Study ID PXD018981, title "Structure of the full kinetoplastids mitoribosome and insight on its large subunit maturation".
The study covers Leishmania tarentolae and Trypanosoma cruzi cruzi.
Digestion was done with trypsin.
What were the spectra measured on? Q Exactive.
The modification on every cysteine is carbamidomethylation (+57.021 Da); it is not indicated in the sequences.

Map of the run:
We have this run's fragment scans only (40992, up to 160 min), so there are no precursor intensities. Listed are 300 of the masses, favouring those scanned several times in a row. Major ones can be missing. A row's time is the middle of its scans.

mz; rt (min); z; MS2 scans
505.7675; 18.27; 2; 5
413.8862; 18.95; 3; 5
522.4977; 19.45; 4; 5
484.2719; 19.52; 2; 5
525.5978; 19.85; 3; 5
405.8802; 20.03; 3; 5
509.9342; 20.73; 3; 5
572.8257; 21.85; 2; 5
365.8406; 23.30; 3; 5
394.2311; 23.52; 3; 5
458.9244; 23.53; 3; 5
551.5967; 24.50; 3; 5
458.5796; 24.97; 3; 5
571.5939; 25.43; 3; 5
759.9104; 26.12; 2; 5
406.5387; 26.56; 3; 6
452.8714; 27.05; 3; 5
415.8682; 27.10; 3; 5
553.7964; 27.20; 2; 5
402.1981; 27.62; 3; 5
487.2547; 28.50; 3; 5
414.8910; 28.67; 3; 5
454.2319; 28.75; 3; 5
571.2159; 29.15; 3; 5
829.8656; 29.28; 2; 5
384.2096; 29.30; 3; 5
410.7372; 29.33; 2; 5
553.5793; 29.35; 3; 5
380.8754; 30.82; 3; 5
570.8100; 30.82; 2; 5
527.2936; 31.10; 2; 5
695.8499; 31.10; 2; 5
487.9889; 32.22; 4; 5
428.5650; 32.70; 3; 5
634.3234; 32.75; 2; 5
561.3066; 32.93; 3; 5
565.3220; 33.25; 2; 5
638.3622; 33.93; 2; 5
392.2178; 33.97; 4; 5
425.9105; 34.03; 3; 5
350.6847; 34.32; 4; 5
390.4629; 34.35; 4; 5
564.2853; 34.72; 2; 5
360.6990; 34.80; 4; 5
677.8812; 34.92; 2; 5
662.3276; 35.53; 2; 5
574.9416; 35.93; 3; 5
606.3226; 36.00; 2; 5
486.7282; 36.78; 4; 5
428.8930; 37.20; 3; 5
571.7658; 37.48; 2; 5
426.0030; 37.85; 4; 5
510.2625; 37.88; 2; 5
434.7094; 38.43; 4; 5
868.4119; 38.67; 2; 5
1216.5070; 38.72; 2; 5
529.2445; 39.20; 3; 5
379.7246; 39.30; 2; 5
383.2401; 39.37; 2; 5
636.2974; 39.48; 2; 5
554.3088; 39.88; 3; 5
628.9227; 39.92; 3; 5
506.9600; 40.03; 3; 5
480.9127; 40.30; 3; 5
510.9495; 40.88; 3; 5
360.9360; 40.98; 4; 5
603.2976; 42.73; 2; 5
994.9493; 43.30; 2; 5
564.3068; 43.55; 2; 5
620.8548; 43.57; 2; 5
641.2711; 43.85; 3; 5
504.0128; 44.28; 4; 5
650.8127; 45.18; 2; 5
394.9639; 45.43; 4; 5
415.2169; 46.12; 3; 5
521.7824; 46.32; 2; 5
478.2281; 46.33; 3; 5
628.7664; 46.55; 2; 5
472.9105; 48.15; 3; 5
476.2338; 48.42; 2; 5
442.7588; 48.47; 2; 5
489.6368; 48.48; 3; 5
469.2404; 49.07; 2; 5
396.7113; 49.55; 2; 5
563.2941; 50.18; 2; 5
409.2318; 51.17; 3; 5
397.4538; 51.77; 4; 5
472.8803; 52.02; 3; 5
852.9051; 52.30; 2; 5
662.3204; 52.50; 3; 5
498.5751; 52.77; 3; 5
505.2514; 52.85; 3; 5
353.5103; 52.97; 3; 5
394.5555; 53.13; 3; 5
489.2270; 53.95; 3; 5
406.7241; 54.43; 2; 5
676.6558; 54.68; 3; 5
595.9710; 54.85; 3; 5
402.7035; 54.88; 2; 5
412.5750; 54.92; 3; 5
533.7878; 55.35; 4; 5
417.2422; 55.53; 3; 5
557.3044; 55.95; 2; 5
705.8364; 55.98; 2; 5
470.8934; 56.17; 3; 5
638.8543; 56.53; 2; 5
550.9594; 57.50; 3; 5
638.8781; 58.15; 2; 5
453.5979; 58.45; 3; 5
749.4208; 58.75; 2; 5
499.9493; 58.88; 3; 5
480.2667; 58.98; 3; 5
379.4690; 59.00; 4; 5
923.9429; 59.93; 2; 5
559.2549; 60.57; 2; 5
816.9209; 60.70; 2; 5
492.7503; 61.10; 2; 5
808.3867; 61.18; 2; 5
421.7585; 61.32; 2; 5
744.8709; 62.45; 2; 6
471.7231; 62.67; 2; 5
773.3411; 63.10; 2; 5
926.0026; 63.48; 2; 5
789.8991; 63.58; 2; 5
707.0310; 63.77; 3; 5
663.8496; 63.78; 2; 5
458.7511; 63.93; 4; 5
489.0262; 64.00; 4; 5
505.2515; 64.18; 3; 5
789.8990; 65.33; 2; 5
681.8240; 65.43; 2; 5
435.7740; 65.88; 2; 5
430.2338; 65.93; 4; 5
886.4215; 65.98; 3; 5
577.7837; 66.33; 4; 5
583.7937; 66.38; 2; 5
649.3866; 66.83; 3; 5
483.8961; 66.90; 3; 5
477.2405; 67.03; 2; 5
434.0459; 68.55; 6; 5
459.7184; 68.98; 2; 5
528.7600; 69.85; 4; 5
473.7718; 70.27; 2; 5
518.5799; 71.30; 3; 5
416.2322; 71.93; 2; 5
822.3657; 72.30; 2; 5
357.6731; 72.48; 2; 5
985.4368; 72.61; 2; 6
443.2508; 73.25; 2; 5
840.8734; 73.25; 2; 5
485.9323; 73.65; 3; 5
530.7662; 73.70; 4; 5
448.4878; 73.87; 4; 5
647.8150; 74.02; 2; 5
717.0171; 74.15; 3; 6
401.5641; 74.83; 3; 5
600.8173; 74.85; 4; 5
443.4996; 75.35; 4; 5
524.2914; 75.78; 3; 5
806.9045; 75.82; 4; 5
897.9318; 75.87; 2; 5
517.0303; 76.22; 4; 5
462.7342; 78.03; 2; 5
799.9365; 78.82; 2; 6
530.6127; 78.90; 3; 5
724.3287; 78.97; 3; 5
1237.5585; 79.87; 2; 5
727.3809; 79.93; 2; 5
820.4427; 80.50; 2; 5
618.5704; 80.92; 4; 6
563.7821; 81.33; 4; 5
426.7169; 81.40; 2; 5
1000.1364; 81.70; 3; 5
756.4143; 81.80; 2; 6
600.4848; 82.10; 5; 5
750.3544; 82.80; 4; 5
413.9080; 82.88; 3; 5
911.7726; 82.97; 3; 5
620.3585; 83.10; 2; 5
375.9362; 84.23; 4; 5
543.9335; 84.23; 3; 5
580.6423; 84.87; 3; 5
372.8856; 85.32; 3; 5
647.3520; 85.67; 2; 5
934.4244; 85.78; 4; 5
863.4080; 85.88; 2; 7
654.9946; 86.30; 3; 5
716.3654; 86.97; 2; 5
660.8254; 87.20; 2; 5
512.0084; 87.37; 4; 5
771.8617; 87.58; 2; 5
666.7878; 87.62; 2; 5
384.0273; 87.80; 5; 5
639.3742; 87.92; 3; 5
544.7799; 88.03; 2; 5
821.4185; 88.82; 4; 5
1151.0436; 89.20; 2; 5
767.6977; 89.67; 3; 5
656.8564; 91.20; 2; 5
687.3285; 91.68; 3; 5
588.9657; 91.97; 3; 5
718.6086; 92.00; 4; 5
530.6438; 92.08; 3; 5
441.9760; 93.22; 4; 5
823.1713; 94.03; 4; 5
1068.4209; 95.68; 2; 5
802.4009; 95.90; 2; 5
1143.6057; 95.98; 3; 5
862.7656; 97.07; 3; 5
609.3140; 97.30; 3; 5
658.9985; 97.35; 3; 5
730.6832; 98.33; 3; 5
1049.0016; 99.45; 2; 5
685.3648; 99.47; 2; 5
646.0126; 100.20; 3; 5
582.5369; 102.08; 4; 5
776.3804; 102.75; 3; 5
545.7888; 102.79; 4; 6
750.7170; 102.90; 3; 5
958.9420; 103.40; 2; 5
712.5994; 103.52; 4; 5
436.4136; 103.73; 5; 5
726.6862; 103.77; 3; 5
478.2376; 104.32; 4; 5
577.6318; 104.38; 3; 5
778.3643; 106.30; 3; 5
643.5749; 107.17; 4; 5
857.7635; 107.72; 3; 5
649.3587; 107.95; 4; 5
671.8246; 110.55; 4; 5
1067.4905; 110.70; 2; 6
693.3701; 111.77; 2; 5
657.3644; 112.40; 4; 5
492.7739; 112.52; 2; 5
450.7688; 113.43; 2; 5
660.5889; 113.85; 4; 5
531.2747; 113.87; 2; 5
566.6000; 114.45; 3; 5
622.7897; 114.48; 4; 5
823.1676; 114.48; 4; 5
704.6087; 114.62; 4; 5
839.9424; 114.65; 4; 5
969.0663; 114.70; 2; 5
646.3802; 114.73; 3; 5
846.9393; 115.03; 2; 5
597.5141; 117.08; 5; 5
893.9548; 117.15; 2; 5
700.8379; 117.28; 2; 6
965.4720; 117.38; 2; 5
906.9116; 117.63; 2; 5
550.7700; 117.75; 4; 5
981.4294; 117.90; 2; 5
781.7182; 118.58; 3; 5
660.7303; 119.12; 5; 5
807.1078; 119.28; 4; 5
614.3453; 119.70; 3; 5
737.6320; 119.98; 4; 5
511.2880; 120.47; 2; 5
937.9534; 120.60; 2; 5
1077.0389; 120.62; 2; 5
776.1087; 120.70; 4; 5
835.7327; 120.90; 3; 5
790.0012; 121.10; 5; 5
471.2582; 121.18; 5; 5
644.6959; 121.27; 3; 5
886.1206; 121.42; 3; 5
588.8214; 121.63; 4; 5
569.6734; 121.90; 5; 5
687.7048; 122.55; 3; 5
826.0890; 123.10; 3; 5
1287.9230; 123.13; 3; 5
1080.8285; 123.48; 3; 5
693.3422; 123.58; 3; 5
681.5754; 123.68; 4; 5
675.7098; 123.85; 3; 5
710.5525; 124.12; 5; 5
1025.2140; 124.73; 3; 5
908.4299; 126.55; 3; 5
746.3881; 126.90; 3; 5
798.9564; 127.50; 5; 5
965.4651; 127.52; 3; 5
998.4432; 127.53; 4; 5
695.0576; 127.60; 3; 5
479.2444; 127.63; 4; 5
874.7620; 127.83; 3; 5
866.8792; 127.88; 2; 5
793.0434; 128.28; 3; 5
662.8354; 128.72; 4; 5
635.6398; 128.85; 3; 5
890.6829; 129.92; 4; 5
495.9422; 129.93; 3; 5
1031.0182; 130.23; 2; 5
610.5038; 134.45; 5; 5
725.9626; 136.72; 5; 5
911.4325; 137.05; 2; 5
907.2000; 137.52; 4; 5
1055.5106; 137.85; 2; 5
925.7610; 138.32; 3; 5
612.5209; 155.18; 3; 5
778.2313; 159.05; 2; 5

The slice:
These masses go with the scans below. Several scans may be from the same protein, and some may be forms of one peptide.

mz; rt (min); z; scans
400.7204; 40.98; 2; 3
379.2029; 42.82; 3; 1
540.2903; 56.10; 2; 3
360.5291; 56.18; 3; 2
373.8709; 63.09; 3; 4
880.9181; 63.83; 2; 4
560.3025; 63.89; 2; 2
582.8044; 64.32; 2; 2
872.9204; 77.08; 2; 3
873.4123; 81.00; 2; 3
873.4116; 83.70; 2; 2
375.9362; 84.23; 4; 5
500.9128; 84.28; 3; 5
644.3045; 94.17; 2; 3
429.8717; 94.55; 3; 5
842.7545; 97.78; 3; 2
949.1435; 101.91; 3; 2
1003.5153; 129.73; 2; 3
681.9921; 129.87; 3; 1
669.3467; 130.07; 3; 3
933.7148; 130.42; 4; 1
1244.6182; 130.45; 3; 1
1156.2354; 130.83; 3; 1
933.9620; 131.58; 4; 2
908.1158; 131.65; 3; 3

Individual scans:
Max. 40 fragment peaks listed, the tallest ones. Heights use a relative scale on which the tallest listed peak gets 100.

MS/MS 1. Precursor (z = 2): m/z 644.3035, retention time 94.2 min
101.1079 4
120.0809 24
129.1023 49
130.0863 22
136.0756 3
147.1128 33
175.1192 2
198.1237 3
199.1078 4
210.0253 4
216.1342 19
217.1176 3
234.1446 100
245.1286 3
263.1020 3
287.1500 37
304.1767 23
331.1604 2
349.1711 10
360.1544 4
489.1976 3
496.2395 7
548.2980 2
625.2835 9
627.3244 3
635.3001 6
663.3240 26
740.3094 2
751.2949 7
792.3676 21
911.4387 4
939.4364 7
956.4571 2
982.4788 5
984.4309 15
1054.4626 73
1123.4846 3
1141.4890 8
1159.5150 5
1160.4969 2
Ions assigned: {"101.11": "imm(K)", "120.08": "imm(F)", "129.10": "y1-H2O", "130.09": "y1-NH3", "147.11": "y1", "216.13": "y2-H2O", "217.12": "y2-NH3", "234.14": "y2", "245.13": "internal PF", "263.10": "internal FD", "287.15": "b2-NH3", "304.18": "b2", "331.16": "y3-H2O", "349.17": "y3", "360.15": "internal PFD", "489.20": "internal PFDE", "496.24": "y4", "548.30": "b4", "625.28": "y5", "635.30": "precursor-H2O 2+", "663.32": "b5", "740.31": "y6", "751.29": "internal PFDEFD", "792.37": "b6", "911.44": "a7", "939.44": "b7", "984.43": "y8", "1054.46": "b8", "1123.48": "b9-H2O", "1141.49": "b9"}
Candidate peptides:
  FRPFDEFDSK (0.99)

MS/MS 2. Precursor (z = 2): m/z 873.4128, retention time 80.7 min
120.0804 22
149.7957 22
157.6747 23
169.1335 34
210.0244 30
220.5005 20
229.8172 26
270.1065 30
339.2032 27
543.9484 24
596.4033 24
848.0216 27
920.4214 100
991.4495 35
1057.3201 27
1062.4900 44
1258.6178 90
Ions assigned: {"120.08": "imm(F)", "270.11": "internal DGP", "339.20": "internal APVA", "920.42": "y8", "991.45": "y9", "1062.49": "y10", "1258.62": "y12"}
Candidate peptides:
  FDGPAPVAAPQN(+0.98)MNSTK (0.45)
  FDGPAPVAAPQNMN(+0.98)STK (0.35)
  FDGPAPVAAPQ(+0.98)NMNSTK (0.05)
The doubt is over which residue is modified.

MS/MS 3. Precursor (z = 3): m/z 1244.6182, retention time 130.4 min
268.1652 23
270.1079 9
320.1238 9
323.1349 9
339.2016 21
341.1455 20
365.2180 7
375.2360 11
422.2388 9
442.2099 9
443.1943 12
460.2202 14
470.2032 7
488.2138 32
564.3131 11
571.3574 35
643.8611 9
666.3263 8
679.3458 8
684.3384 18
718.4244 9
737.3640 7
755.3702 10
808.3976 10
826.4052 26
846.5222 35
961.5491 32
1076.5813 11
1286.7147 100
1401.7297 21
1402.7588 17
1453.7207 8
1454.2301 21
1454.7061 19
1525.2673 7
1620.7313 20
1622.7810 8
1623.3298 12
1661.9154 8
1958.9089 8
Ions assigned: {"268.17": "internal APV", "270.11": "internal DGP", "320.12": "b3", "339.20": "internal APVA", "341.15": "internal DGPA", "365.22": "internal PAPV", "375.24": "y3", "460.22": "a5", "470.20": "b5-H2O", "488.21": "b5", "564.31": "internal PVAAPQ", "571.36": "y5", "643.86": "y11 2+", "666.33": "b7-H2O", "684.34": "b7", "718.42": "y6", "737.36": "b8-H2O", "755.37": "b8", "808.40": "b9-H2O", "826.41": "b9", "846.52": "y7", "961.55": "y8", "1076.58": "y9", "1286.71": "y11", "1401.73": "y12", "1453.72": "y25 2+", "1454.23": "y25 2+ 13C", "1661.92": "y14"}
Candidate peptides:
  FDGPAPVAAPQNMNSTKTNEFIDPIDDKFPVSIR (0.90)

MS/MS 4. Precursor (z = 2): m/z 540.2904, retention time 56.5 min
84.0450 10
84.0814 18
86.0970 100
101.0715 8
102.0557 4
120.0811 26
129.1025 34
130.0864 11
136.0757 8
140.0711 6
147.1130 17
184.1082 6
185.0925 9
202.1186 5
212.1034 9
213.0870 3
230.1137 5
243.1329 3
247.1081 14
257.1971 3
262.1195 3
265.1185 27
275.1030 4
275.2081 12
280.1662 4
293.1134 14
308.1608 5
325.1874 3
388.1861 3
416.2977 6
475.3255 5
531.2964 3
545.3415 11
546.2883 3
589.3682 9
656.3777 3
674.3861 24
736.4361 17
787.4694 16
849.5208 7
Ions assigned: {"84.05": "imm(E-H2O)", "84.08": "imm(K-NH3)", "86.10": "imm(L/I)", "102.06": "a1", "129.10": "y1-H2O", "130.09": "y1-NH3", "136.08": "imm(Y)", "147.11": "y1", "243.13": "internal IE", "265.12": "a2", "275.10": "b2-H2O", "293.11": "b2", "388.19": "b3-H2O", "416.30": "y3", "545.34": "y4", "656.38": "y5-H2O", "674.39": "y5", "787.47": "y6"}
Candidate peptides:
  EYIEELRK (0.99)
Likely interfering peptide: QTIFNSIKK, 2+, precursor 539.82. Ions: b2 230.11, y2 275.21, y4 475.33, y5 589.37, y6 736.44, y7 849.52

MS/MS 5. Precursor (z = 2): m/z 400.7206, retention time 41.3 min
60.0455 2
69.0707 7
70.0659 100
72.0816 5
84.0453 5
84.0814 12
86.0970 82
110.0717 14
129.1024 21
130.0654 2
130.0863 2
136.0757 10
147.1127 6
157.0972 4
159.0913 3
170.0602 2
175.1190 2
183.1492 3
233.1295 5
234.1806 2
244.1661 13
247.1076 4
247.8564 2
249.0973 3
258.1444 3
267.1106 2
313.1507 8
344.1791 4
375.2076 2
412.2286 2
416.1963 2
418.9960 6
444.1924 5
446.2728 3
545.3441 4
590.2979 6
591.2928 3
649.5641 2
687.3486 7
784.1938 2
Ions assigned: {"60.05": "imm(S)", "70.07": "imm(P)", "84.05": "imm(Q-NH3)", "84.08": "imm(K-NH3)", "86.10": "imm(L/I)", "129.10": "y1-H2O", "130.09": "y1-NH3", "147.11": "y1", "183.15": "a2", "244.17": "y2", "313.15": "internal PSQ", "344.18": "y6 2+", "375.21": "y3", "444.19": "internal PSQM", "590.30": "y5", "687.35": "y6"}
Candidate peptides:
  IPSQMPK (0.80)

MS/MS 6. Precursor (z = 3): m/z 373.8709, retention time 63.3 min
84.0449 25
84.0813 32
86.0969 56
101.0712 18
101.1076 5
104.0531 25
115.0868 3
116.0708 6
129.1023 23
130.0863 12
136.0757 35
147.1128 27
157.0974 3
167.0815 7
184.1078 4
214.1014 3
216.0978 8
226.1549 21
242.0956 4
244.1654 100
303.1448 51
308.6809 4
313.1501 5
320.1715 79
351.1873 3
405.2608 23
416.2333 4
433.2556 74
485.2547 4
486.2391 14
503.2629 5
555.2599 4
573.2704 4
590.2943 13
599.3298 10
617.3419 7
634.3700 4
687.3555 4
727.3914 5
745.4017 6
Ions assigned: {"84.04": "imm(Q-NH3)", "84.08": "imm(K-NH3)", "86.10": "imm(L/I)", "101.07": "imm(Q)", "101.11": "imm(K)", "104.05": "imm(M)", "129.10": "y1-H2O", "130.09": "y1-NH3", "136.08": "imm(Y)", "147.11": "y1", "216.10": "internal SQ", "226.15": "y2-H2O", "244.17": "y2", "303.14": "b2-NH3", "313.15": "internal PSQ", "320.17": "b2", "405.26": "a3", "416.23": "b3-NH3", "433.26": "b3", "485.25": "y4-H2O", "486.24": "y4-NH3", "503.26": "y4", "573.27": "y5-NH3", "590.29": "y5", "599.33": "b5-H2O", "617.34": "b5", "687.36": "y6", "727.39": "b6-H2O", "745.40": "b6"}
Candidate peptides:
  YRIPSQMPK (0.99)

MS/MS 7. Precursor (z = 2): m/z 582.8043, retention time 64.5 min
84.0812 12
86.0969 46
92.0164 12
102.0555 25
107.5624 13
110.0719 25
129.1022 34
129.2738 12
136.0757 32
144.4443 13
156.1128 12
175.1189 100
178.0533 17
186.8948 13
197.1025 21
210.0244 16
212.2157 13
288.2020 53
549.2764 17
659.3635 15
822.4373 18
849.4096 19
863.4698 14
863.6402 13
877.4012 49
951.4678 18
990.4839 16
Ions assigned: {"86.10": "imm(L/I)", "102.06": "imm(E)", "136.08": "imm(Y)", "175.12": "y1", "197.10": "b2-NH3", "288.20": "y2", "659.36": "y5", "822.44": "y6", "849.41": "a7", "877.40": "b7", "951.47": "y7", "990.48": "b8"}
Candidate peptides:
  GREYIEELR (0.99)

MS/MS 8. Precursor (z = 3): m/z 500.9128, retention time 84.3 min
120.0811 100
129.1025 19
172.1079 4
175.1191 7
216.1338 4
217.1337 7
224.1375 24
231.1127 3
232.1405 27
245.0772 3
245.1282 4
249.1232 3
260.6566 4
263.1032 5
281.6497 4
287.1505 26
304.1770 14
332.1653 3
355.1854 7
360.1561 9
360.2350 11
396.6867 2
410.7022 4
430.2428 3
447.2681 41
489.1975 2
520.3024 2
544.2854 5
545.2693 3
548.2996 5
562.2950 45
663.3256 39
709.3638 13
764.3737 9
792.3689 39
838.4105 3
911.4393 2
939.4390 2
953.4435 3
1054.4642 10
Relative to scan 1, the neutral mass is about 213.12 Da heavier. The peaks in common include that scan's b2, b4, b5, b6, b7 and b8. Moved by the same mass: scan 1's y1 to 360.24 (y3 here), y2 to 447.27 (y4 here), y3 to 562.30 (y5 here), y4 to 709.36 (y6 here), y5 to 838.41 (y7 here).
Ions assigned: {"120.08": "imm(F)", "172.11": "y3-NH3 2+", "175.12": "y1", "216.13": "internal SK", "217.13": "internal PF-CO", "224.14": "y4 2+", "232.14": "y2", "245.08": "internal DE", "245.13": "internal PF", "263.10": "internal FD", "281.65": "y5 2+", "287.15": "b2-NH3", "304.18": "b2", "332.17": "b5 2+", "355.19": "y6 2+", "360.16": "internal PFD", "360.24": "y3", "396.69": "b6 2+", "410.70": "y7-H2O 2+", "430.24": "y4-NH3", "447.27": "y4", "489.20": "internal PFDE", "520.30": "a4", "544.29": "y5-H2O", "545.27": "y5-NH3", "548.30": "b4", "562.30": "y5", "663.33": "b5", "709.36": "y6", "764.37": "a6", "792.37": "b6", "838.41": "y7", "911.44": "a7", "939.44": "b7", "1054.46": "b8"}
Candidate peptides:
  FRPFDEFDSKGR (0.99)

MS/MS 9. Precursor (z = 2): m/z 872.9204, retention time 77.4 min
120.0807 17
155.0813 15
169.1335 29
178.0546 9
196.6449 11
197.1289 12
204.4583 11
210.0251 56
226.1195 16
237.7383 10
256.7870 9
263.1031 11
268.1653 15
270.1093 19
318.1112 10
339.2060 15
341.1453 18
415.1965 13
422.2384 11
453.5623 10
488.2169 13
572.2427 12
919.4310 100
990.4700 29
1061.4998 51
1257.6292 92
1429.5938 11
Ions assigned: {"120.08": "imm(F)", "155.08": "internal GP", "169.13": "internal PV-CO", "197.13": "internal PV", "226.12": "internal PQ", "263.10": "b2", "268.17": "internal APV", "270.11": "internal DGP", "339.21": "internal APVA", "341.15": "internal DGPA", "488.22": "b5", "919.43": "y8", "990.47": "y9", "1061.50": "y10", "1257.63": "y12"}
Candidate peptides:
  FDGPAPVAAPQNMNSTK (0.90)

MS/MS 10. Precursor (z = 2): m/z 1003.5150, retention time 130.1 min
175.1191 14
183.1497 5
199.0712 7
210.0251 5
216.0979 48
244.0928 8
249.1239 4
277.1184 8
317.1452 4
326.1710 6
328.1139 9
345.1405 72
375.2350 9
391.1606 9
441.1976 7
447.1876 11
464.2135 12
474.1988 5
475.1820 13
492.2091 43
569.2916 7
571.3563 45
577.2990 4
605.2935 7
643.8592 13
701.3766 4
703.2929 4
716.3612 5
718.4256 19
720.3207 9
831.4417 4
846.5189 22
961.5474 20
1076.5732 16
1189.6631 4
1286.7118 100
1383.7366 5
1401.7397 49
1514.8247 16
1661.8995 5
Relative to scan 3, the neutral mass is about 1725.82 Da lighter. Recurring here: that scan's y6, y7, y8, y9, y11, y11 2+, y12 and y14.
Ions assigned: {"175.12": "y1", "199.07": "b2-NH3", "216.10": "b2", "244.09": "internal NE", "249.12": "internal EF-CO", "277.12": "internal EF", "317.15": "a3", "326.17": "internal IDP", "328.11": "b3-NH3", "345.14": "b3", "375.24": "y3", "391.16": "internal NEF", "441.20": "internal DPID", "464.21": "a4", "474.20": "b4-H2O", "475.18": "b4-NH3", "492.21": "b4", "569.29": "internal PIDDK", "571.36": "y5", "577.30": "a5", "605.29": "b5", "643.86": "y11 2+", "701.38": "y12 2+", "703.29": "b6-NH3", "716.36": "internal PIDDKF", "718.43": "y6", "720.32": "b6", "831.44": "y14 2+", "846.52": "y7", "961.55": "y8", "1076.57": "y9", "1189.66": "y10", "1286.71": "y11", "1383.74": "y12-H2O", "1401.74": "y12", "1514.82": "y13", "1661.90": "y14"}
Candidate peptides:
  TNEFIDPIDDKFPVSIR (0.99)

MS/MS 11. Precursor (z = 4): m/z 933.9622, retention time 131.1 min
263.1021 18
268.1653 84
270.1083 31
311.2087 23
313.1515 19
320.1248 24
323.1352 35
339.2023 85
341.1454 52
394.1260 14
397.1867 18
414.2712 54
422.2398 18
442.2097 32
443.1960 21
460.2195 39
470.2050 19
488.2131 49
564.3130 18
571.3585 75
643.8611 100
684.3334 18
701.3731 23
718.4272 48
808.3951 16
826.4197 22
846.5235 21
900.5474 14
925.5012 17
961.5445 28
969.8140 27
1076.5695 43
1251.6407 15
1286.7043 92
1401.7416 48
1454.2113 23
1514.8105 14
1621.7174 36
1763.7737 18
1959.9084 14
Ions assigned: {"263.10": "b2", "268.17": "internal APV", "270.11": "internal DGP", "320.12": "b3", "339.20": "internal APVA", "341.15": "internal PQN(+0.98)", "460.22": "a5", "470.21": "b5-H2O", "488.21": "b5", "564.31": "internal PVAAPQ", "571.36": "y5", "643.86": "y11 2+", "684.33": "b7", "701.37": "y12 2+", "718.43": "y6", "808.40": "b9-H2O", "826.42": "b9", "846.52": "y7", "961.54": "y8", "969.81": "y25 3+", "1076.57": "y9", "1286.70": "y11", "1401.74": "y12", "1454.21": "y25 2+", "1514.81": "y13"}
Candidate peptides:
  FDGPAPVAAPQN(+0.98)MNSTKTNEFIDPIDDKFPVSIR (0.30)
  FDGPAPVAAPQNMN(+0.98)STKTNEFIDPIDDKFPVSIR (0.25)
  FDGPAPVAAPQNMNSTKTN(+0.98)EFIDPIDDKFPVSIR (0.25)
The doubt is over which residue is modified.

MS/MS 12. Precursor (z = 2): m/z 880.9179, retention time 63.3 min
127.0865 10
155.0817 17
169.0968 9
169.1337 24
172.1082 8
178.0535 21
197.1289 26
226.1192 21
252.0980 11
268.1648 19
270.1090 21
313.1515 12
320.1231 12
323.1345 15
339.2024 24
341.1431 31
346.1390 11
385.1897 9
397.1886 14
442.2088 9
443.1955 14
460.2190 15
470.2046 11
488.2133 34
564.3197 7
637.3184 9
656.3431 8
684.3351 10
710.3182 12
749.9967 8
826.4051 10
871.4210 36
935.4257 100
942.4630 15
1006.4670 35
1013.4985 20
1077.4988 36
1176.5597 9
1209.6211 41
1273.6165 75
Against scan 9, this peptide measures about 16.00 Da heavier. Recurring here: scan 9's b5. Shifted by that mass: that scan's y8 to 935.43, y9 to 1006.47, y10 to 1077.50, y12 to 1273.62.
Ions assigned: {"127.09": "internal GP-CO", "155.08": "internal GP", "169.10": "internal PA", "169.13": "internal PV-CO", "197.13": "internal PV", "226.12": "internal PQ", "268.16": "internal APV", "270.11": "internal DGP", "320.12": "b3", "339.20": "internal APVA", "341.14": "internal DGPA", "460.22": "a5", "470.20": "b5-H2O", "488.21": "b5", "637.32": "y12 2+", "656.34": "a7", "684.34": "b7", "710.32": "y6", "826.41": "b9", "871.42": "y8-CH4SO", "935.43": "y8", "942.46": "y9-CH4SO", "1006.47": "y9", "1013.50": "y10-CH4SO", "1077.50": "y10", "1176.56": "y11", "1209.62": "y12-CH4SO", "1273.62": "y12"}
Candidate peptides:
  FDGPAPVAAPQNM(+15.99)NSTK (0.90)

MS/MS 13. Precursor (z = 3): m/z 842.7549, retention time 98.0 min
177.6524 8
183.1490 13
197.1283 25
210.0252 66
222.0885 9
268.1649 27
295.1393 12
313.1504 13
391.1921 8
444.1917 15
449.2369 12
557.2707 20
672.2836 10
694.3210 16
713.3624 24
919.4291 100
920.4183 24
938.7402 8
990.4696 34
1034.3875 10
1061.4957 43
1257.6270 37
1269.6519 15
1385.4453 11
Against scan 9, the neutral mass is about 781.42 Da heavier. Shared peaks include scan 9's y8, y9, y10 and y12.
Ions assigned: {"183.15": "a2", "197.13": "internal PV", "268.16": "internal APV", "295.14": "internal PSQ-H2O", "313.15": "internal PSQ", "444.19": "internal PSQM", "449.24": "y4", "557.27": "b5", "694.32": "y6", "713.36": "y14 2+", "919.43": "y8", "990.47": "y9", "1061.50": "y10", "1257.63": "y12"}
Candidate peptides:
  IPSQMPKFDGPAPVAAPQNMNSTK (0.90)

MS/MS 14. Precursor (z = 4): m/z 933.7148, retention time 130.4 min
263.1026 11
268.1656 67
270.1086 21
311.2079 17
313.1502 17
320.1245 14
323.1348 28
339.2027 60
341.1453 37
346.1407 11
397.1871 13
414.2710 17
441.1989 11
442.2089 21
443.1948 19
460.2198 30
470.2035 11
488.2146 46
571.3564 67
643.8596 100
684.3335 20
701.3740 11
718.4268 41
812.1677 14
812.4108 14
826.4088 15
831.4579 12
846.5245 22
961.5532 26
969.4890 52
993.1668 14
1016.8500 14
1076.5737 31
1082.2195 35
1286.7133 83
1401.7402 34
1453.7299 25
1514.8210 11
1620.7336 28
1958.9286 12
The same neutral mass as scan 3, in a different charge state and at about the same time. Shared peaks include that scan's y6, y7, y8, y9, y11, y11 2+, y12 and y25 2+.
Ions assigned: {"263.10": "b2", "268.17": "internal APV", "270.11": "internal DGP", "320.12": "b3", "339.20": "internal APVA", "341.15": "internal DGPA", "441.20": "internal DPID", "460.22": "a5", "470.20": "b5-H2O", "488.21": "b5", "571.36": "y5", "643.86": "y11 2+", "684.33": "b7", "701.37": "y12 2+", "718.43": "y6", "826.41": "b9", "831.46": "y14 2+", "846.52": "y7", "961.55": "y8", "969.49": "y25 3+", "993.17": "y26 3+", "1016.85": "y27 3+", "1076.57": "y9", "1082.22": "y29 3+", "1286.71": "y11", "1401.74": "y12", "1453.73": "y25 2+", "1514.82": "y13"}
Candidate peptides:
  FDGPAPVAAPQNMNSTKTNEFIDPIDDKFPVSIR (0.90)

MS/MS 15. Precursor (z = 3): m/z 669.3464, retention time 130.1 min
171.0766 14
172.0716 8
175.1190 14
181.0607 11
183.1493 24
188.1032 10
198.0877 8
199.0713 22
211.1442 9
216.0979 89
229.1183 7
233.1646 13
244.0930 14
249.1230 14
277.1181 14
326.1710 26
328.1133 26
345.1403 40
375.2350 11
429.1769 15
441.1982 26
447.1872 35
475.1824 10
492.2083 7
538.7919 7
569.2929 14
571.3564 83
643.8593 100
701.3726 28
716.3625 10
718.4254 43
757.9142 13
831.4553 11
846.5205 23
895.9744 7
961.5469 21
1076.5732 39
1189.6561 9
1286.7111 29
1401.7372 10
Same neutral mass as scan 10, at another charge and at about the same time. Shared peaks include that scan's y8, y9, y10, y11, y11 2+, y12, y12 2+ and y14 2+.
Ions assigned: {"175.12": "y1", "183.15": "internal PI-CO", "188.10": "a2", "198.09": "b2-H2O", "199.07": "b2-NH3", "211.14": "internal PI", "216.10": "b2", "229.12": "internal ID", "244.09": "internal NE", "249.12": "internal EF-CO", "277.12": "internal EF", "326.17": "internal IDP", "328.11": "b3-NH3", "345.14": "b3", "375.24": "y3", "441.20": "internal DPID", "475.18": "b4-NH3", "492.21": "b4", "538.79": "y9 2+", "569.29": "internal PIDDK", "571.36": "y5", "643.86": "y11 2+", "701.37": "y12 2+", "716.36": "internal PIDDKF", "718.43": "y6", "757.91": "y13 2+", "831.46": "y14 2+", "846.52": "y7", "895.97": "y15 2+", "961.55": "y8", "1076.57": "y9", "1189.66": "y10", "1286.71": "y11", "1401.74": "y12"}
Candidate peptides:
  TNEFIDPIDDKFPVSIR (0.99)

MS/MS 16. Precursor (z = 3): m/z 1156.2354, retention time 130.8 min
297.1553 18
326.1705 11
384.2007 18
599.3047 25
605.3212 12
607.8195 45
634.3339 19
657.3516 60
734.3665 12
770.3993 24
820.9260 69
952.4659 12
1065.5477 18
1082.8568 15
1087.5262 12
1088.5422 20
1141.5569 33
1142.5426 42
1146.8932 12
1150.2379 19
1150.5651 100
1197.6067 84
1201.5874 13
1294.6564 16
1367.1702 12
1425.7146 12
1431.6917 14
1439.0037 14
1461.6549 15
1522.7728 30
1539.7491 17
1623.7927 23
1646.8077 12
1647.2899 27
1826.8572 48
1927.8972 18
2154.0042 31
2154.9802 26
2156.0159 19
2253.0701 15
Ions assigned: {"326.17": "internal PEV", "599.30": "y10-NH3 2+", "605.32": "b5", "607.82": "y10 2+", "634.33": "y5", "657.35": "y11 2+", "734.37": "b6", "770.40": "y13 2+", "820.93": "y14 2+", "952.47": "b8", "1065.55": "b9", "1142.54": "y20-NH3 2+", "1150.24": "precursor-H2O 3+", "1150.57": "precursor-NH3 3+", "1197.61": "y10-NH3", "1201.59": "y21 2+", "1294.66": "b11", "1367.17": "y24 2+", "1425.71": "b12", "1431.69": "y25 2+", "1522.77": "y13-NH3", "1539.75": "b13", "1623.79": "y14-NH3", "1646.81": "b29 2+", "1826.86": "b16", "1927.90": "b17", "2154.00": "b19", "2156.02": "y19-NH3", "2253.07": "b20"}
Candidate peptides:
  GFPFREAFLTQMNASETPEVPPTRETIMNR (0.90)

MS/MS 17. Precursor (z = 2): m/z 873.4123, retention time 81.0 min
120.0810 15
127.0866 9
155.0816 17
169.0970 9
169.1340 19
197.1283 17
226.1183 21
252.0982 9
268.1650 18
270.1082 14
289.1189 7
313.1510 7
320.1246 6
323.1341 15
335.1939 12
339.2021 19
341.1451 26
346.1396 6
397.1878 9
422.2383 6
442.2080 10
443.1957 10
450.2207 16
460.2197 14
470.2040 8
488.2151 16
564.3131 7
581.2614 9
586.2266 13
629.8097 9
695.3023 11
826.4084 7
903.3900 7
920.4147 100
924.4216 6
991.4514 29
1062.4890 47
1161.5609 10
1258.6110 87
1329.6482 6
Against scan 9, this peptide measures about 0.98 Da heavier. Shared peaks include that scan's b5. Moved by the same mass: scan 9's y8 to 920.41, y9 to 991.45, y10 to 1062.49, y12 to 1258.61.
Ions assigned: {"120.08": "imm(F)", "127.09": "internal GP-CO", "155.08": "internal GP", "169.10": "internal PA", "169.13": "internal PV-CO", "197.13": "internal PV", "226.12": "internal PQ", "268.17": "internal APV", "270.11": "internal DGP", "320.12": "b3", "335.19": "y3", "339.20": "internal APVA", "341.15": "internal DGPA", "450.22": "y4", "460.22": "a5", "470.20": "b5-H2O", "488.22": "b5", "564.31": "internal PVAAPQ", "581.26": "y5", "586.23": "internal PQNMN(+0.98)", "629.81": "y12 2+", "695.30": "y6", "826.41": "b9", "903.39": "y8-NH3", "920.41": "y8", "991.45": "y9", "1062.49": "y10", "1161.56": "y11", "1258.61": "y12", "1329.65": "y13"}
Candidate peptides:
  FDGPAPVAAPQNMN(+0.98)STK (0.99)

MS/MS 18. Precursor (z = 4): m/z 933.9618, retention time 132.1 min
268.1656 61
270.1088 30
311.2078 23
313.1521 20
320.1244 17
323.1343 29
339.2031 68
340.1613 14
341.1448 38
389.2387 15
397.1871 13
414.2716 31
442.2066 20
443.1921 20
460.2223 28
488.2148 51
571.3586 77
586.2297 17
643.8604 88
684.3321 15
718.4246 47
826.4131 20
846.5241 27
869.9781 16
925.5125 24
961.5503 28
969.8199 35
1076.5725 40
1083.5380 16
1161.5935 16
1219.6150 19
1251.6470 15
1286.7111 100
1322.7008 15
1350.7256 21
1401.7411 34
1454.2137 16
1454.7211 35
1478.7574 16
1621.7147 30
Ions assigned: {"268.17": "internal APV", "270.11": "internal DGP", "320.12": "b3", "339.20": "internal APVA", "341.14": "internal PQN(+0.98)", "460.22": "a5", "488.21": "b5", "571.36": "y5", "586.23": "internal PQN(+0.98)MN", "643.86": "y11 2+", "684.33": "b7", "718.42": "y6", "826.41": "b9", "846.52": "y7", "961.55": "y8", "969.82": "y25 3+", "1076.57": "y9", "1161.59": "y20 2+", "1286.71": "y11", "1401.74": "y12", "1454.21": "y25 2+", "1454.72": "y25 2+ 13C"}
Candidate peptides:
  FDGPAPVAAPQN(+0.98)MNSTKTNEFIDPIDDKFPVSIR (0.35)
  FDGPAPVAAPQNMN(+0.98)STKTNEFIDPIDDKFPVSIR (0.35)
  FDGPAPVAAPQNMNSTKTN(+0.98)EFIDPIDDKFPVSIR (0.10)
  FDGPAPVAAPQ(+0.98)NMNSTKTNEFIDPIDDKFPVSIR (0.05)
The doubt is over which residue is modified.

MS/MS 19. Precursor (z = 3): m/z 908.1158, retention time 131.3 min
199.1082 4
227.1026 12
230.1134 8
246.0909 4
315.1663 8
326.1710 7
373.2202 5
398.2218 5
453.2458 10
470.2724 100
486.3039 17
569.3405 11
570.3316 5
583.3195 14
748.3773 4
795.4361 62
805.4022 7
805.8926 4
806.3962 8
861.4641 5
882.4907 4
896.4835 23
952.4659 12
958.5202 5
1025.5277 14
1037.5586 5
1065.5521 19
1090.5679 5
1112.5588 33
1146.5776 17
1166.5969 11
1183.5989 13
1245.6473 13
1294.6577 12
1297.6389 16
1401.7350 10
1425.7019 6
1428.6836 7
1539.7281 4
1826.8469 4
Compared with scan 16, the neutral mass is about 744.36 Da lighter. Recurring here: that scan's b8, b9, b11, b12 and b16. Shifted by that mass, divided by the ion's charge: scan 16's y13 2+ to 398.22 (y7 2+ here).
Ions assigned: {"199.11": "internal TP", "227.10": "internal PE", "230.11": "internal TQ", "246.09": "internal MN", "326.17": "internal PEV", "373.22": "y3", "398.22": "y7 2+", "453.25": "y4-NH3", "470.27": "y4", "569.34": "y5", "748.38": "internal PFREAF", "795.44": "y7", "805.40": "b7", "805.89": "b14 2+", "806.40": "b14 2+ 13C", "896.48": "y8", "952.47": "b8", "1025.53": "y9", "1037.56": "a9", "1065.55": "b9", "1112.56": "y10", "1166.60": "b10", "1183.60": "y11", "1294.66": "b11", "1297.64": "y12", "1425.70": "b12", "1428.68": "y13", "1826.85": "b16"}
Candidate peptides:
  GFPFREAFLTQMNASETPEVPPTR (0.99)

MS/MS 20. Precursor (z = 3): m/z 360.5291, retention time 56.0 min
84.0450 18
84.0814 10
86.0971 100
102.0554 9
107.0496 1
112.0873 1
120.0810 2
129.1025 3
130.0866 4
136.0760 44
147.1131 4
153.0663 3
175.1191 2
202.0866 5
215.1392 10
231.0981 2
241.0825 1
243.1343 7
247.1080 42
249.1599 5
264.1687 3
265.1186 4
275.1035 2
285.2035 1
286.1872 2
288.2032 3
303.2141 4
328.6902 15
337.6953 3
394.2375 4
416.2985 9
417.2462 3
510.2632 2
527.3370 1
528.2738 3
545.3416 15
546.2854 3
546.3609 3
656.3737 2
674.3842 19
The same neutral mass as scan 4, at another charge and at about the same time. The peaks in common include scan 4's y1, y3, y4 and y5.
Ions assigned: {"84.05": "imm(E-H2O)", "84.08": "imm(K-NH3)", "86.10": "imm(L/I)", "102.06": "a1", "112.09": "imm(R-NH3)", "129.10": "y1-H2O", "130.09": "y1-NH3", "136.08": "imm(Y)", "147.11": "y1", "215.14": "internal IE-CO", "243.13": "internal IE", "264.17": "y4-H2O 2+", "265.12": "a2", "275.10": "b2-H2O", "285.20": "y2-H2O", "286.19": "y2-NH3", "303.21": "y2", "328.69": "y5-H2O 2+", "337.70": "y5 2+", "394.24": "y6 2+", "416.30": "y3", "545.34": "y4", "656.37": "y5-H2O", "674.38": "y5"}
Candidate peptides:
  EYIEELRK (0.99)

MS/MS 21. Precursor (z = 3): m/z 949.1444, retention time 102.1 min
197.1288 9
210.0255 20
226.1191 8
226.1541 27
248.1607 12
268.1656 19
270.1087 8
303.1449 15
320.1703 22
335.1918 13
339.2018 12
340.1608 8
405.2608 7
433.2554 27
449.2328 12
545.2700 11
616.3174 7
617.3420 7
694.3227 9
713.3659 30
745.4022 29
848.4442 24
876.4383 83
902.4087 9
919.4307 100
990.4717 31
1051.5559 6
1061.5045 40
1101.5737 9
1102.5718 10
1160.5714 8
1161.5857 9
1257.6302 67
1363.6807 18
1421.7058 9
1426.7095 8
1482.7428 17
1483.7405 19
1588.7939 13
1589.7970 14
Against scan 13, this peptide measures about 319.17 Da heavier. The peaks in common include that scan's y4, y6, y8, y9, y10, y12 and y14 2+. Moved by the same mass: that scan's b5 to 876.44 (b7 here).
Ions assigned: {"197.13": "internal PV", "226.12": "internal PQ", "226.15": "internal PK", "248.16": "y2", "268.17": "internal APV", "270.11": "internal DGP", "303.14": "b2-NH3", "320.17": "b2", "335.19": "y3", "339.20": "internal APVA", "340.16": "internal PQN", "405.26": "a3", "433.26": "b3", "449.23": "y4", "545.27": "internal PKFDG", "616.32": "b10-NH3 2+", "617.34": "b5", "694.32": "y6", "713.37": "y14 2+", "745.40": "b6", "848.44": "a7", "876.44": "b7", "902.41": "y8-NH3", "919.43": "y8", "990.47": "y9", "1061.50": "y10", "1101.57": "b9", "1102.57": "b9 13C", "1160.57": "y11", "1257.63": "y12", "1363.68": "b11", "1482.74": "y15", "1483.74": "y15 13C", "1588.79": "b14", "1589.80": "b14 13C"}
Candidate peptides:
  YRIPSQMPKFDGPAPVAAPQNMNSTK (0.99)

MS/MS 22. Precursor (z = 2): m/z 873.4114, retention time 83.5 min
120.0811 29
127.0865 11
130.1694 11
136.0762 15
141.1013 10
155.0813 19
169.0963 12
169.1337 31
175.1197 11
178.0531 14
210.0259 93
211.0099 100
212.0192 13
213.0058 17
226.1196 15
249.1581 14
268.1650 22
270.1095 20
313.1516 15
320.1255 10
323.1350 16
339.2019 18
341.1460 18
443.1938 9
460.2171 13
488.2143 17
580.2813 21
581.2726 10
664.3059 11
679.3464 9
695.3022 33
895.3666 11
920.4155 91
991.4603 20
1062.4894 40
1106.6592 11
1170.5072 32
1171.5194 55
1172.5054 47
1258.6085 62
Same precursor as scan 17, but 3 min later. A modification may sit on another residue here, which would move the fragments between the two sites. Shared peaks include that scan's b3, b5, y6, y8, y9, y10 and y12.
Ions assigned: {"120.08": "imm(F)", "226.12": "internal GPA", "268.17": "internal APV", "270.11": "internal DGP", "320.13": "b3", "339.20": "internal APVA", "341.15": "internal PQN(+0.98)", "460.22": "a5", "488.21": "b5", "580.28": "y5", "695.30": "y6", "920.42": "y8", "991.46": "y9", "1062.49": "y10", "1258.61": "y12"}
Candidate peptides:
  FDGPAPVAAPQN(+0.98)MNSTK (0.90)
  FDGPAPVAAPQNMN(+0.98)STK (0.05)
The doubt is over which residue is modified.

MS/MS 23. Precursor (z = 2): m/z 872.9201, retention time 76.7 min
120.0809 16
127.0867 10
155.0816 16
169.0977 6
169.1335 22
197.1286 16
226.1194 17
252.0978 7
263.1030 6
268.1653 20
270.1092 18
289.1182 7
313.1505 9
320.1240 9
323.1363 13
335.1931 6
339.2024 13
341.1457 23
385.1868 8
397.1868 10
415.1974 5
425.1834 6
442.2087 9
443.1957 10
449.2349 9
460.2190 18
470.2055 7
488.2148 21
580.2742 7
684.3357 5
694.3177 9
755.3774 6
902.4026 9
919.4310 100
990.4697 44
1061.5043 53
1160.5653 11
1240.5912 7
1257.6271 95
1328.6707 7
Same precursor as scan 9. Shared peaks include scan 9's b2, b5, y8, y9, y10 and y12.
Ions assigned: {"120.08": "imm(F)", "127.09": "internal GP-CO", "155.08": "internal GP", "169.10": "internal PA", "169.13": "internal PV-CO", "197.13": "internal PV", "226.12": "internal PQ", "263.10": "b2", "268.17": "internal APV", "270.11": "internal DGP", "320.12": "b3", "335.19": "y3", "339.20": "internal APVA", "341.15": "internal DGPA", "449.23": "y4", "460.22": "y8 2+", "470.21": "b5-H2O", "488.21": "b5", "580.27": "y5", "684.34": "b7", "694.32": "y6", "755.38": "b8", "902.40": "y8-NH3", "919.43": "y8", "990.47": "y9", "1061.50": "y10", "1160.57": "y11", "1240.59": "y12-NH3", "1257.63": "y12", "1328.67": "y13"}
Candidate peptides:
  FDGPAPVAAPQNMNSTK (0.99)

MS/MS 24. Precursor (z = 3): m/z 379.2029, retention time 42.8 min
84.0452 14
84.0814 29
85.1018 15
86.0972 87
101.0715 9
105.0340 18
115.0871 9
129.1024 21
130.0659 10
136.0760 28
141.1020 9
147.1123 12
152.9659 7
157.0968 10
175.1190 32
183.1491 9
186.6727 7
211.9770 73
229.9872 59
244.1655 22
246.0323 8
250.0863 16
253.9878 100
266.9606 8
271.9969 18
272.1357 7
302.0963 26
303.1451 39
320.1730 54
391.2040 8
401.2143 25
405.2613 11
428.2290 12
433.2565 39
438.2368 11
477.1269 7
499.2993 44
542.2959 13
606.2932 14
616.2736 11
Against scan 6, this peptide measures about 16.00 Da heavier. Recurring here: scan 6's b2, b3, y1 and y2. Shifted by that mass: scan 6's y5 to 606.29.
Ions assigned: {"84.05": "imm(Q-NH3)", "84.08": "imm(K-NH3)", "86.10": "imm(L/I)", "101.07": "imm(Q)", "129.10": "y1-H2O", "136.08": "imm(Y)", "147.11": "y1", "244.17": "y2", "303.15": "b2-NH3", "320.17": "b2", "391.20": "y3", "405.26": "a3", "433.26": "b3", "542.30": "y5-CH4SO", "606.29": "y5"}
Candidate peptides:
  YRIPSQM(+15.99)PK (0.99)

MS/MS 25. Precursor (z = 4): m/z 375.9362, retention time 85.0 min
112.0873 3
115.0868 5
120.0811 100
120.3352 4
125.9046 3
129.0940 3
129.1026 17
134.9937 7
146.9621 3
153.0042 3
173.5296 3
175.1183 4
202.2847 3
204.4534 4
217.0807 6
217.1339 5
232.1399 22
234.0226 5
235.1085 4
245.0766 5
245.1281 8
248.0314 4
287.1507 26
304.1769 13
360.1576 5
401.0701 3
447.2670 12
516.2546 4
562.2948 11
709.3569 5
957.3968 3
Same neutral mass as scan 8, at another charge. The peaks in common include scan 8's b2, y1, y2, y4, y5 and y6.
Ions assigned: {"112.09": "imm(R-NH3)", "120.08": "imm(F)", "175.12": "y1", "217.08": "internal DE-CO", "217.13": "internal PF-CO", "232.14": "y2", "245.08": "internal DE", "245.13": "internal PF", "287.15": "b2-NH3", "304.18": "b2", "360.16": "internal PFD", "447.27": "y4", "516.25": "internal RPFD", "562.29": "y5", "709.36": "y6"}
Candidate peptides:
  FRPFDEFDSKGR (0.99)

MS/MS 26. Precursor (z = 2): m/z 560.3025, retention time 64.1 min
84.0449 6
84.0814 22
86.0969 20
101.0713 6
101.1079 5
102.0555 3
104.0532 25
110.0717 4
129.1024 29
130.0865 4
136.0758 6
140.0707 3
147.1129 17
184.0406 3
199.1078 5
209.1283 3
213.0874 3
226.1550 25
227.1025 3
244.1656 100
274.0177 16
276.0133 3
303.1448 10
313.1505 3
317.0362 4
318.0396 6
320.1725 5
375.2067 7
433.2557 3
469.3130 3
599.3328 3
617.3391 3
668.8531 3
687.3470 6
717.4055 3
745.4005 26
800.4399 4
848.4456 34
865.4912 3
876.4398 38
Same neutral mass as scan 6, at another charge. Shared peaks include that scan's b2, b3, b5, b6, y1, y2 and y6.
Ions assigned: {"84.04": "imm(Q-NH3)", "84.08": "imm(K-NH3)", "86.10": "imm(L/I)", "101.07": "imm(Q)", "101.11": "imm(K)", "104.05": "imm(M)", "129.10": "y1-H2O", "130.09": "y1-NH3", "136.08": "imm(Y)", "147.11": "y1", "226.16": "y2-H2O", "244.17": "y2", "303.14": "b2-NH3", "313.15": "internal PSQ", "320.17": "b2", "375.21": "y3", "433.26": "b3", "599.33": "b5-H2O", "617.34": "b5", "687.35": "y6", "717.41": "a6", "745.40": "b6", "800.44": "y7", "848.45": "a7", "876.44": "b7"}
Candidate peptides:
  YRIPSQMPK (0.99)

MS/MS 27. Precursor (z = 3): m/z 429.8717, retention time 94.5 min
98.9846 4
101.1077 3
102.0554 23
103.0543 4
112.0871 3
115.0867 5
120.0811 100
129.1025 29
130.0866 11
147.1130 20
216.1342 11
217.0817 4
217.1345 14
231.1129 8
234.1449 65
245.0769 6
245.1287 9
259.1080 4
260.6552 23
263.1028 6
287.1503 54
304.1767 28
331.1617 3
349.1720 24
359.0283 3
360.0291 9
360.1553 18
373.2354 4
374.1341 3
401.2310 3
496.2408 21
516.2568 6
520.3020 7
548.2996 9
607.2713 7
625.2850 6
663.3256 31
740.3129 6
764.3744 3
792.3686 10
Same neutral mass as scan 1, at another charge and at about the same time. The peaks in common include scan 1's b5, b6, y1, y2, y3, y4, y5 and y6.
Ions assigned: {"101.11": "imm(K)", "102.06": "imm(E)", "112.09": "imm(R-NH3)", "120.08": "imm(F)", "129.10": "y1-H2O", "130.09": "y1-NH3", "147.11": "y1", "216.13": "y2-H2O", "217.08": "internal DE-CO", "217.13": "internal PF-CO", "234.14": "y2", "245.08": "internal DE", "245.13": "internal PF", "263.10": "internal FD", "287.15": "b2-NH3", "304.18": "b2", "331.16": "y3-H2O", "349.17": "y3", "360.16": "internal PFD", "373.24": "a3", "401.23": "b3", "496.24": "y4", "516.26": "internal RPFD", "520.30": "a4", "548.30": "b4", "607.27": "y5-H2O", "625.29": "y5", "663.33": "b5", "740.31": "y6", "764.37": "a6", "792.37": "b6"}
Candidate peptides:
  FRPFDEFDSK (0.99)

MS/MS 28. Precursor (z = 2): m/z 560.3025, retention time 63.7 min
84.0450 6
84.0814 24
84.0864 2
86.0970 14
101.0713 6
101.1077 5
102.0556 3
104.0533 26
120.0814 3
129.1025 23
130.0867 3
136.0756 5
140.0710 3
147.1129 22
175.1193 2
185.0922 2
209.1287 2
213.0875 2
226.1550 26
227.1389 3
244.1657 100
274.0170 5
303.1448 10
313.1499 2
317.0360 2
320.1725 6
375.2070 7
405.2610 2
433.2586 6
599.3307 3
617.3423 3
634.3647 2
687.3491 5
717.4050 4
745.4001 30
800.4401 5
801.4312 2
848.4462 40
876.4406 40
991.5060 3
The same precursor as scan 26 and at about the same time. Shared peaks include that scan's b5, b6, b7, y1, y2, y3, y6 and y7.
Ions assigned: {"84.05": "imm(Q-NH3)", "84.08": "imm(K-NH3)", "86.10": "imm(L/I)", "101.07": "imm(Q)", "101.11": "imm(K)", "104.05": "imm(M)", "129.10": "y1-H2O", "130.09": "y1-NH3", "136.08": "imm(Y)", "147.11": "y1", "185.09": "internal PS", "226.16": "y2-H2O", "227.14": "y2-NH3", "244.17": "y2", "303.14": "b2-NH3", "313.15": "internal PSQ", "320.17": "b2", "375.21": "y3", "405.26": "a3", "433.26": "b3", "599.33": "b5-H2O", "617.34": "b5", "687.35": "y6", "717.41": "a6", "745.40": "b6", "800.44": "y7", "848.45": "a7", "876.44": "b7"}
Candidate peptides:
  YRIPSQMPK (0.99)

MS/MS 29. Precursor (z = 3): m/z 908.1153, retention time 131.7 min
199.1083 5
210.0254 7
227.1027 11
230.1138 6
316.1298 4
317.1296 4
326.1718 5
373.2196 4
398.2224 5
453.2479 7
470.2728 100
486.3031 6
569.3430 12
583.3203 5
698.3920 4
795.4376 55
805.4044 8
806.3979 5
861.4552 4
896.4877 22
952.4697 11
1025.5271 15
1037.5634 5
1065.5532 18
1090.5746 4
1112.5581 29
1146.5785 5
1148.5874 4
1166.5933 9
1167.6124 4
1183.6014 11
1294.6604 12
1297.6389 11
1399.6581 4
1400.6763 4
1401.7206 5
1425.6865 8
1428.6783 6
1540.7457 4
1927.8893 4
Same precursor as scan 19 and at about the same time. Recurring here: scan 19's y7, y7 2+, y8, y9, y10, y11, y12 and y13.
Ions assigned: {"199.11": "internal TP", "227.10": "internal PE", "230.11": "internal TQ", "317.13": "internal MNA", "326.17": "internal PEV", "373.22": "y3", "398.22": "y7 2+", "453.25": "y4-NH3", "470.27": "y4", "569.34": "y5", "698.39": "y6", "795.44": "y7", "805.40": "b7", "896.49": "y8", "952.47": "b8", "1025.53": "y9", "1037.56": "a9", "1065.55": "b9", "1112.56": "y10", "1148.59": "b10-H2O", "1166.59": "b10", "1183.60": "y11", "1294.66": "b11", "1297.64": "y12", "1425.69": "b12", "1428.68": "y13", "1927.89": "b17"}
Candidate peptides:
  GFPFREAFLTQMNASETPEVPPTR (0.99)

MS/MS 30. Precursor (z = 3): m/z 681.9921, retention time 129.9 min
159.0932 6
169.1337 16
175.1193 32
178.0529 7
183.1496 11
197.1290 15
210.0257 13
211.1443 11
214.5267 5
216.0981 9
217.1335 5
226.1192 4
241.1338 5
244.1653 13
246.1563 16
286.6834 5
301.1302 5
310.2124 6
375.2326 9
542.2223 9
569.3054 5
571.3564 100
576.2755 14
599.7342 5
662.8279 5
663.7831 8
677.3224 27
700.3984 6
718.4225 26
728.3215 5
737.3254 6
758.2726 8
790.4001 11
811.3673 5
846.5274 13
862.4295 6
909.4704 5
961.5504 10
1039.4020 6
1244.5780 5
Relative to scan 15, the neutral mass is about 37.94 Da heavier. The peaks in common include scan 15's b2, y1, y3, y5, y6, y7 and y8. Moved by the same mass, divided by the ion's charge: scan 15's y11 2+ to 662.83.
Ions assigned: {"169.13": "internal PV-CO", "175.12": "y1", "183.15": "internal PI-CO", "197.13": "internal PV", "211.14": "internal PI", "216.10": "b2", "375.23": "y3", "571.36": "y5", "662.83": "y11 2+", "663.78": "b11 2+", "718.42": "y6", "728.32": "b12-H2O 2+", "737.33": "b12 2+", "846.53": "y7", "961.55": "y8"}
Candidate peptides:
  TNEFIDPIDDKFPVSIR and a calcium ion in place of two protons (+37.947 Da), position not fixed by the fragments (0.90)

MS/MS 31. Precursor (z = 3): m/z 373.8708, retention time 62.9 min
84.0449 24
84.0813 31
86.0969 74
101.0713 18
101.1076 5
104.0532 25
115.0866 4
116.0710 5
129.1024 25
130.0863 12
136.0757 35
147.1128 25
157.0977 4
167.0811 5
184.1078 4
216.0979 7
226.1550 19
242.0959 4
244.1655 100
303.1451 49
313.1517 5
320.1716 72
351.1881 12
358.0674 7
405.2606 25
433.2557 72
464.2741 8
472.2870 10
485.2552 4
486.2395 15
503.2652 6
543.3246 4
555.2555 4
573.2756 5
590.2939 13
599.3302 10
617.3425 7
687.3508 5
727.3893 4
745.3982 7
Same neutral mass as scan 26, at another charge. The peaks in common include scan 26's b2, b3, b5, b6, y1, y2 and y6.
Ions assigned: {"84.04": "imm(Q-NH3)", "84.08": "imm(K-NH3)", "86.10": "imm(L/I)", "101.07": "imm(Q)", "101.11": "imm(K)", "104.05": "imm(M)", "129.10": "y1-H2O", "130.09": "y1-NH3", "136.08": "imm(Y)", "147.11": "y1", "216.10": "internal SQ", "226.16": "y2-H2O", "244.17": "y2", "303.15": "b2-NH3", "313.15": "internal PSQ", "320.17": "b2", "405.26": "a3", "433.26": "b3", "485.26": "y4-H2O", "486.24": "y4-NH3", "503.27": "y4", "573.28": "y5-NH3", "590.29": "y5", "599.33": "b5-H2O", "617.34": "b5", "687.35": "y6", "727.39": "b6-H2O", "745.40": "b6"}
Candidate peptides:
  YRIPSQMPK (0.99)
Likely interfering peptide: RGHLLAPLSR, 3+, precursor 373.90. Ions: b3 351.19, b4 464.27, y4 472.29, y5 543.32

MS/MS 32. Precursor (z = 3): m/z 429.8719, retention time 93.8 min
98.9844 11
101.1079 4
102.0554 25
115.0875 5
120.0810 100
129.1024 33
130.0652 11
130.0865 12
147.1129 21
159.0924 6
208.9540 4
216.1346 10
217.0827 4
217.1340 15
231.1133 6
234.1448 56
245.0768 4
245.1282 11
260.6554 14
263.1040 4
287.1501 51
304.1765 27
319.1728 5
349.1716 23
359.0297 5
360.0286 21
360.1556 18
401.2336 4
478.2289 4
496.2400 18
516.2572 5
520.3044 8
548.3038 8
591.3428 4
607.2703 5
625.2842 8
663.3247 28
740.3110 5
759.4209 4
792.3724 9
The same precursor as scan 27. The peaks in common include scan 27's b5, b6, y1, y2, y3, y4, y5 and y6.
Ions assigned: {"101.11": "imm(K)", "102.06": "imm(E)", "120.08": "imm(F)", "129.10": "y1-H2O", "130.09": "y1-NH3", "147.11": "y1", "216.13": "y2-H2O", "217.08": "internal DE-CO", "217.13": "internal PF-CO", "234.14": "y2", "245.08": "internal DE", "245.13": "internal PF", "263.10": "internal FD", "287.15": "b2-NH3", "304.18": "b2", "349.17": "y3", "360.16": "internal PFD", "401.23": "b3", "478.23": "y4-H2O", "496.24": "y4", "516.26": "internal RPFD", "520.30": "a4", "548.30": "b4", "607.27": "y5-H2O", "625.28": "y5", "663.32": "b5", "740.31": "y6", "792.37": "b6"}
Candidate peptides:
  FRPFDEFDSK (0.99)

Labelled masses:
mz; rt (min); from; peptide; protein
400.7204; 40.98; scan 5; IPSQMPK (uncertain); Uncharacterized protein (A0A640KW45), if the peptide is right
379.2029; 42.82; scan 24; YRIPSQM(+15.99)PK; Uncharacterized protein (A0A640KW45)
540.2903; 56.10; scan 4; EYIEELRK; Uncharacterized protein (A0A640KW45)
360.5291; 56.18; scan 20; EYIEELRK; Uncharacterized protein (A0A640KW45)
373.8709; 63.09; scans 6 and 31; YRIPSQMPK; Uncharacterized protein (A0A640KW45)
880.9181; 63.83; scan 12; FDGPAPVAAPQNM(+15.99)NSTK; Uncharacterized protein (A0A640KW45)
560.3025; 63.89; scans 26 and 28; YRIPSQMPK; Uncharacterized protein (A0A640KW45)
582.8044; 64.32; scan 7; GREYIEELR; Uncharacterized protein (A0A640KW45)
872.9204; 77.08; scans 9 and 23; FDGPAPVAAPQNMNSTK; Uncharacterized protein (A0A640KW45)
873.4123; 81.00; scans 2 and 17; FDGPAPVAAPQNMN(+0.98)STK; Uncharacterized protein (A0A640KW45)
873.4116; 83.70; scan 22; FDGPAPVAAPQN(+0.98)MNSTK (site uncertain); Uncharacterized protein (A0A640KW45)
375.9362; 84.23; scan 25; FRPFDEFDSKGR; Uncharacterized protein (A0A640KW45)
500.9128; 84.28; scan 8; FRPFDEFDSKGR; Uncharacterized protein (A0A640KW45)
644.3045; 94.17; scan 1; FRPFDEFDSK; Uncharacterized protein (A0A640KW45)
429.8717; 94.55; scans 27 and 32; FRPFDEFDSK; Uncharacterized protein (A0A640KW45)
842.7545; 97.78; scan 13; IPSQMPKFDGPAPVAAPQNMNSTK; Uncharacterized protein (A0A640KW45)
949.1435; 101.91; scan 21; YRIPSQMPKFDGPAPVAAPQNMNSTK; Uncharacterized protein (A0A640KW45)
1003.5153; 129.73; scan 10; TNEFIDPIDDKFPVSIR; Uncharacterized protein (A0A640KW45)
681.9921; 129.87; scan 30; TNEFIDPIDDKFPVSIR plus a calcium ion in place of two protons (+37.947 Da), site not determined; Uncharacterized protein (A0A640KW45)
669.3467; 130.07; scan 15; TNEFIDPIDDKFPVSIR; Uncharacterized protein (A0A640KW45)
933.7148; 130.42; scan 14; FDGPAPVAAPQNMNSTKTNEFIDPIDDKFPVSIR; Uncharacterized protein (A0A640KW45)
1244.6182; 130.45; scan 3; FDGPAPVAAPQNMNSTKTNEFIDPIDDKFPVSIR; Uncharacterized protein (A0A640KW45)
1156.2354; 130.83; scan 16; GFPFREAFLTQMNASETPEVPPTRETIMNR; Uncharacterized protein (A0A640KW45)
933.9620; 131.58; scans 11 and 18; FDGPAPVAAPQN(+0.98)MNSTKTNEFIDPIDDKFPVSIR (site uncertain); Uncharacterized protein (A0A640KW45)
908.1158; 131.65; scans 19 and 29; GFPFREAFLTQMNASETPEVPPTR; Uncharacterized protein (A0A640KW45)

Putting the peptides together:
- Scans 1, 2, 3, 4, 6, 7, 8, 9, 10, 12, 13, 14, 15, 16, 17, 18, 19, 20, 21, 22, 23, 24, 25, 26, 27, 28, 29, 30, 31 and 32: 12 peptides of Uncharacterized protein (LtaPh_3300100, A0A640KW45). These scans cover residues 14-56, 100-119 and 135-164 of its 505 residues. Scans 5 and 11 may belong here too.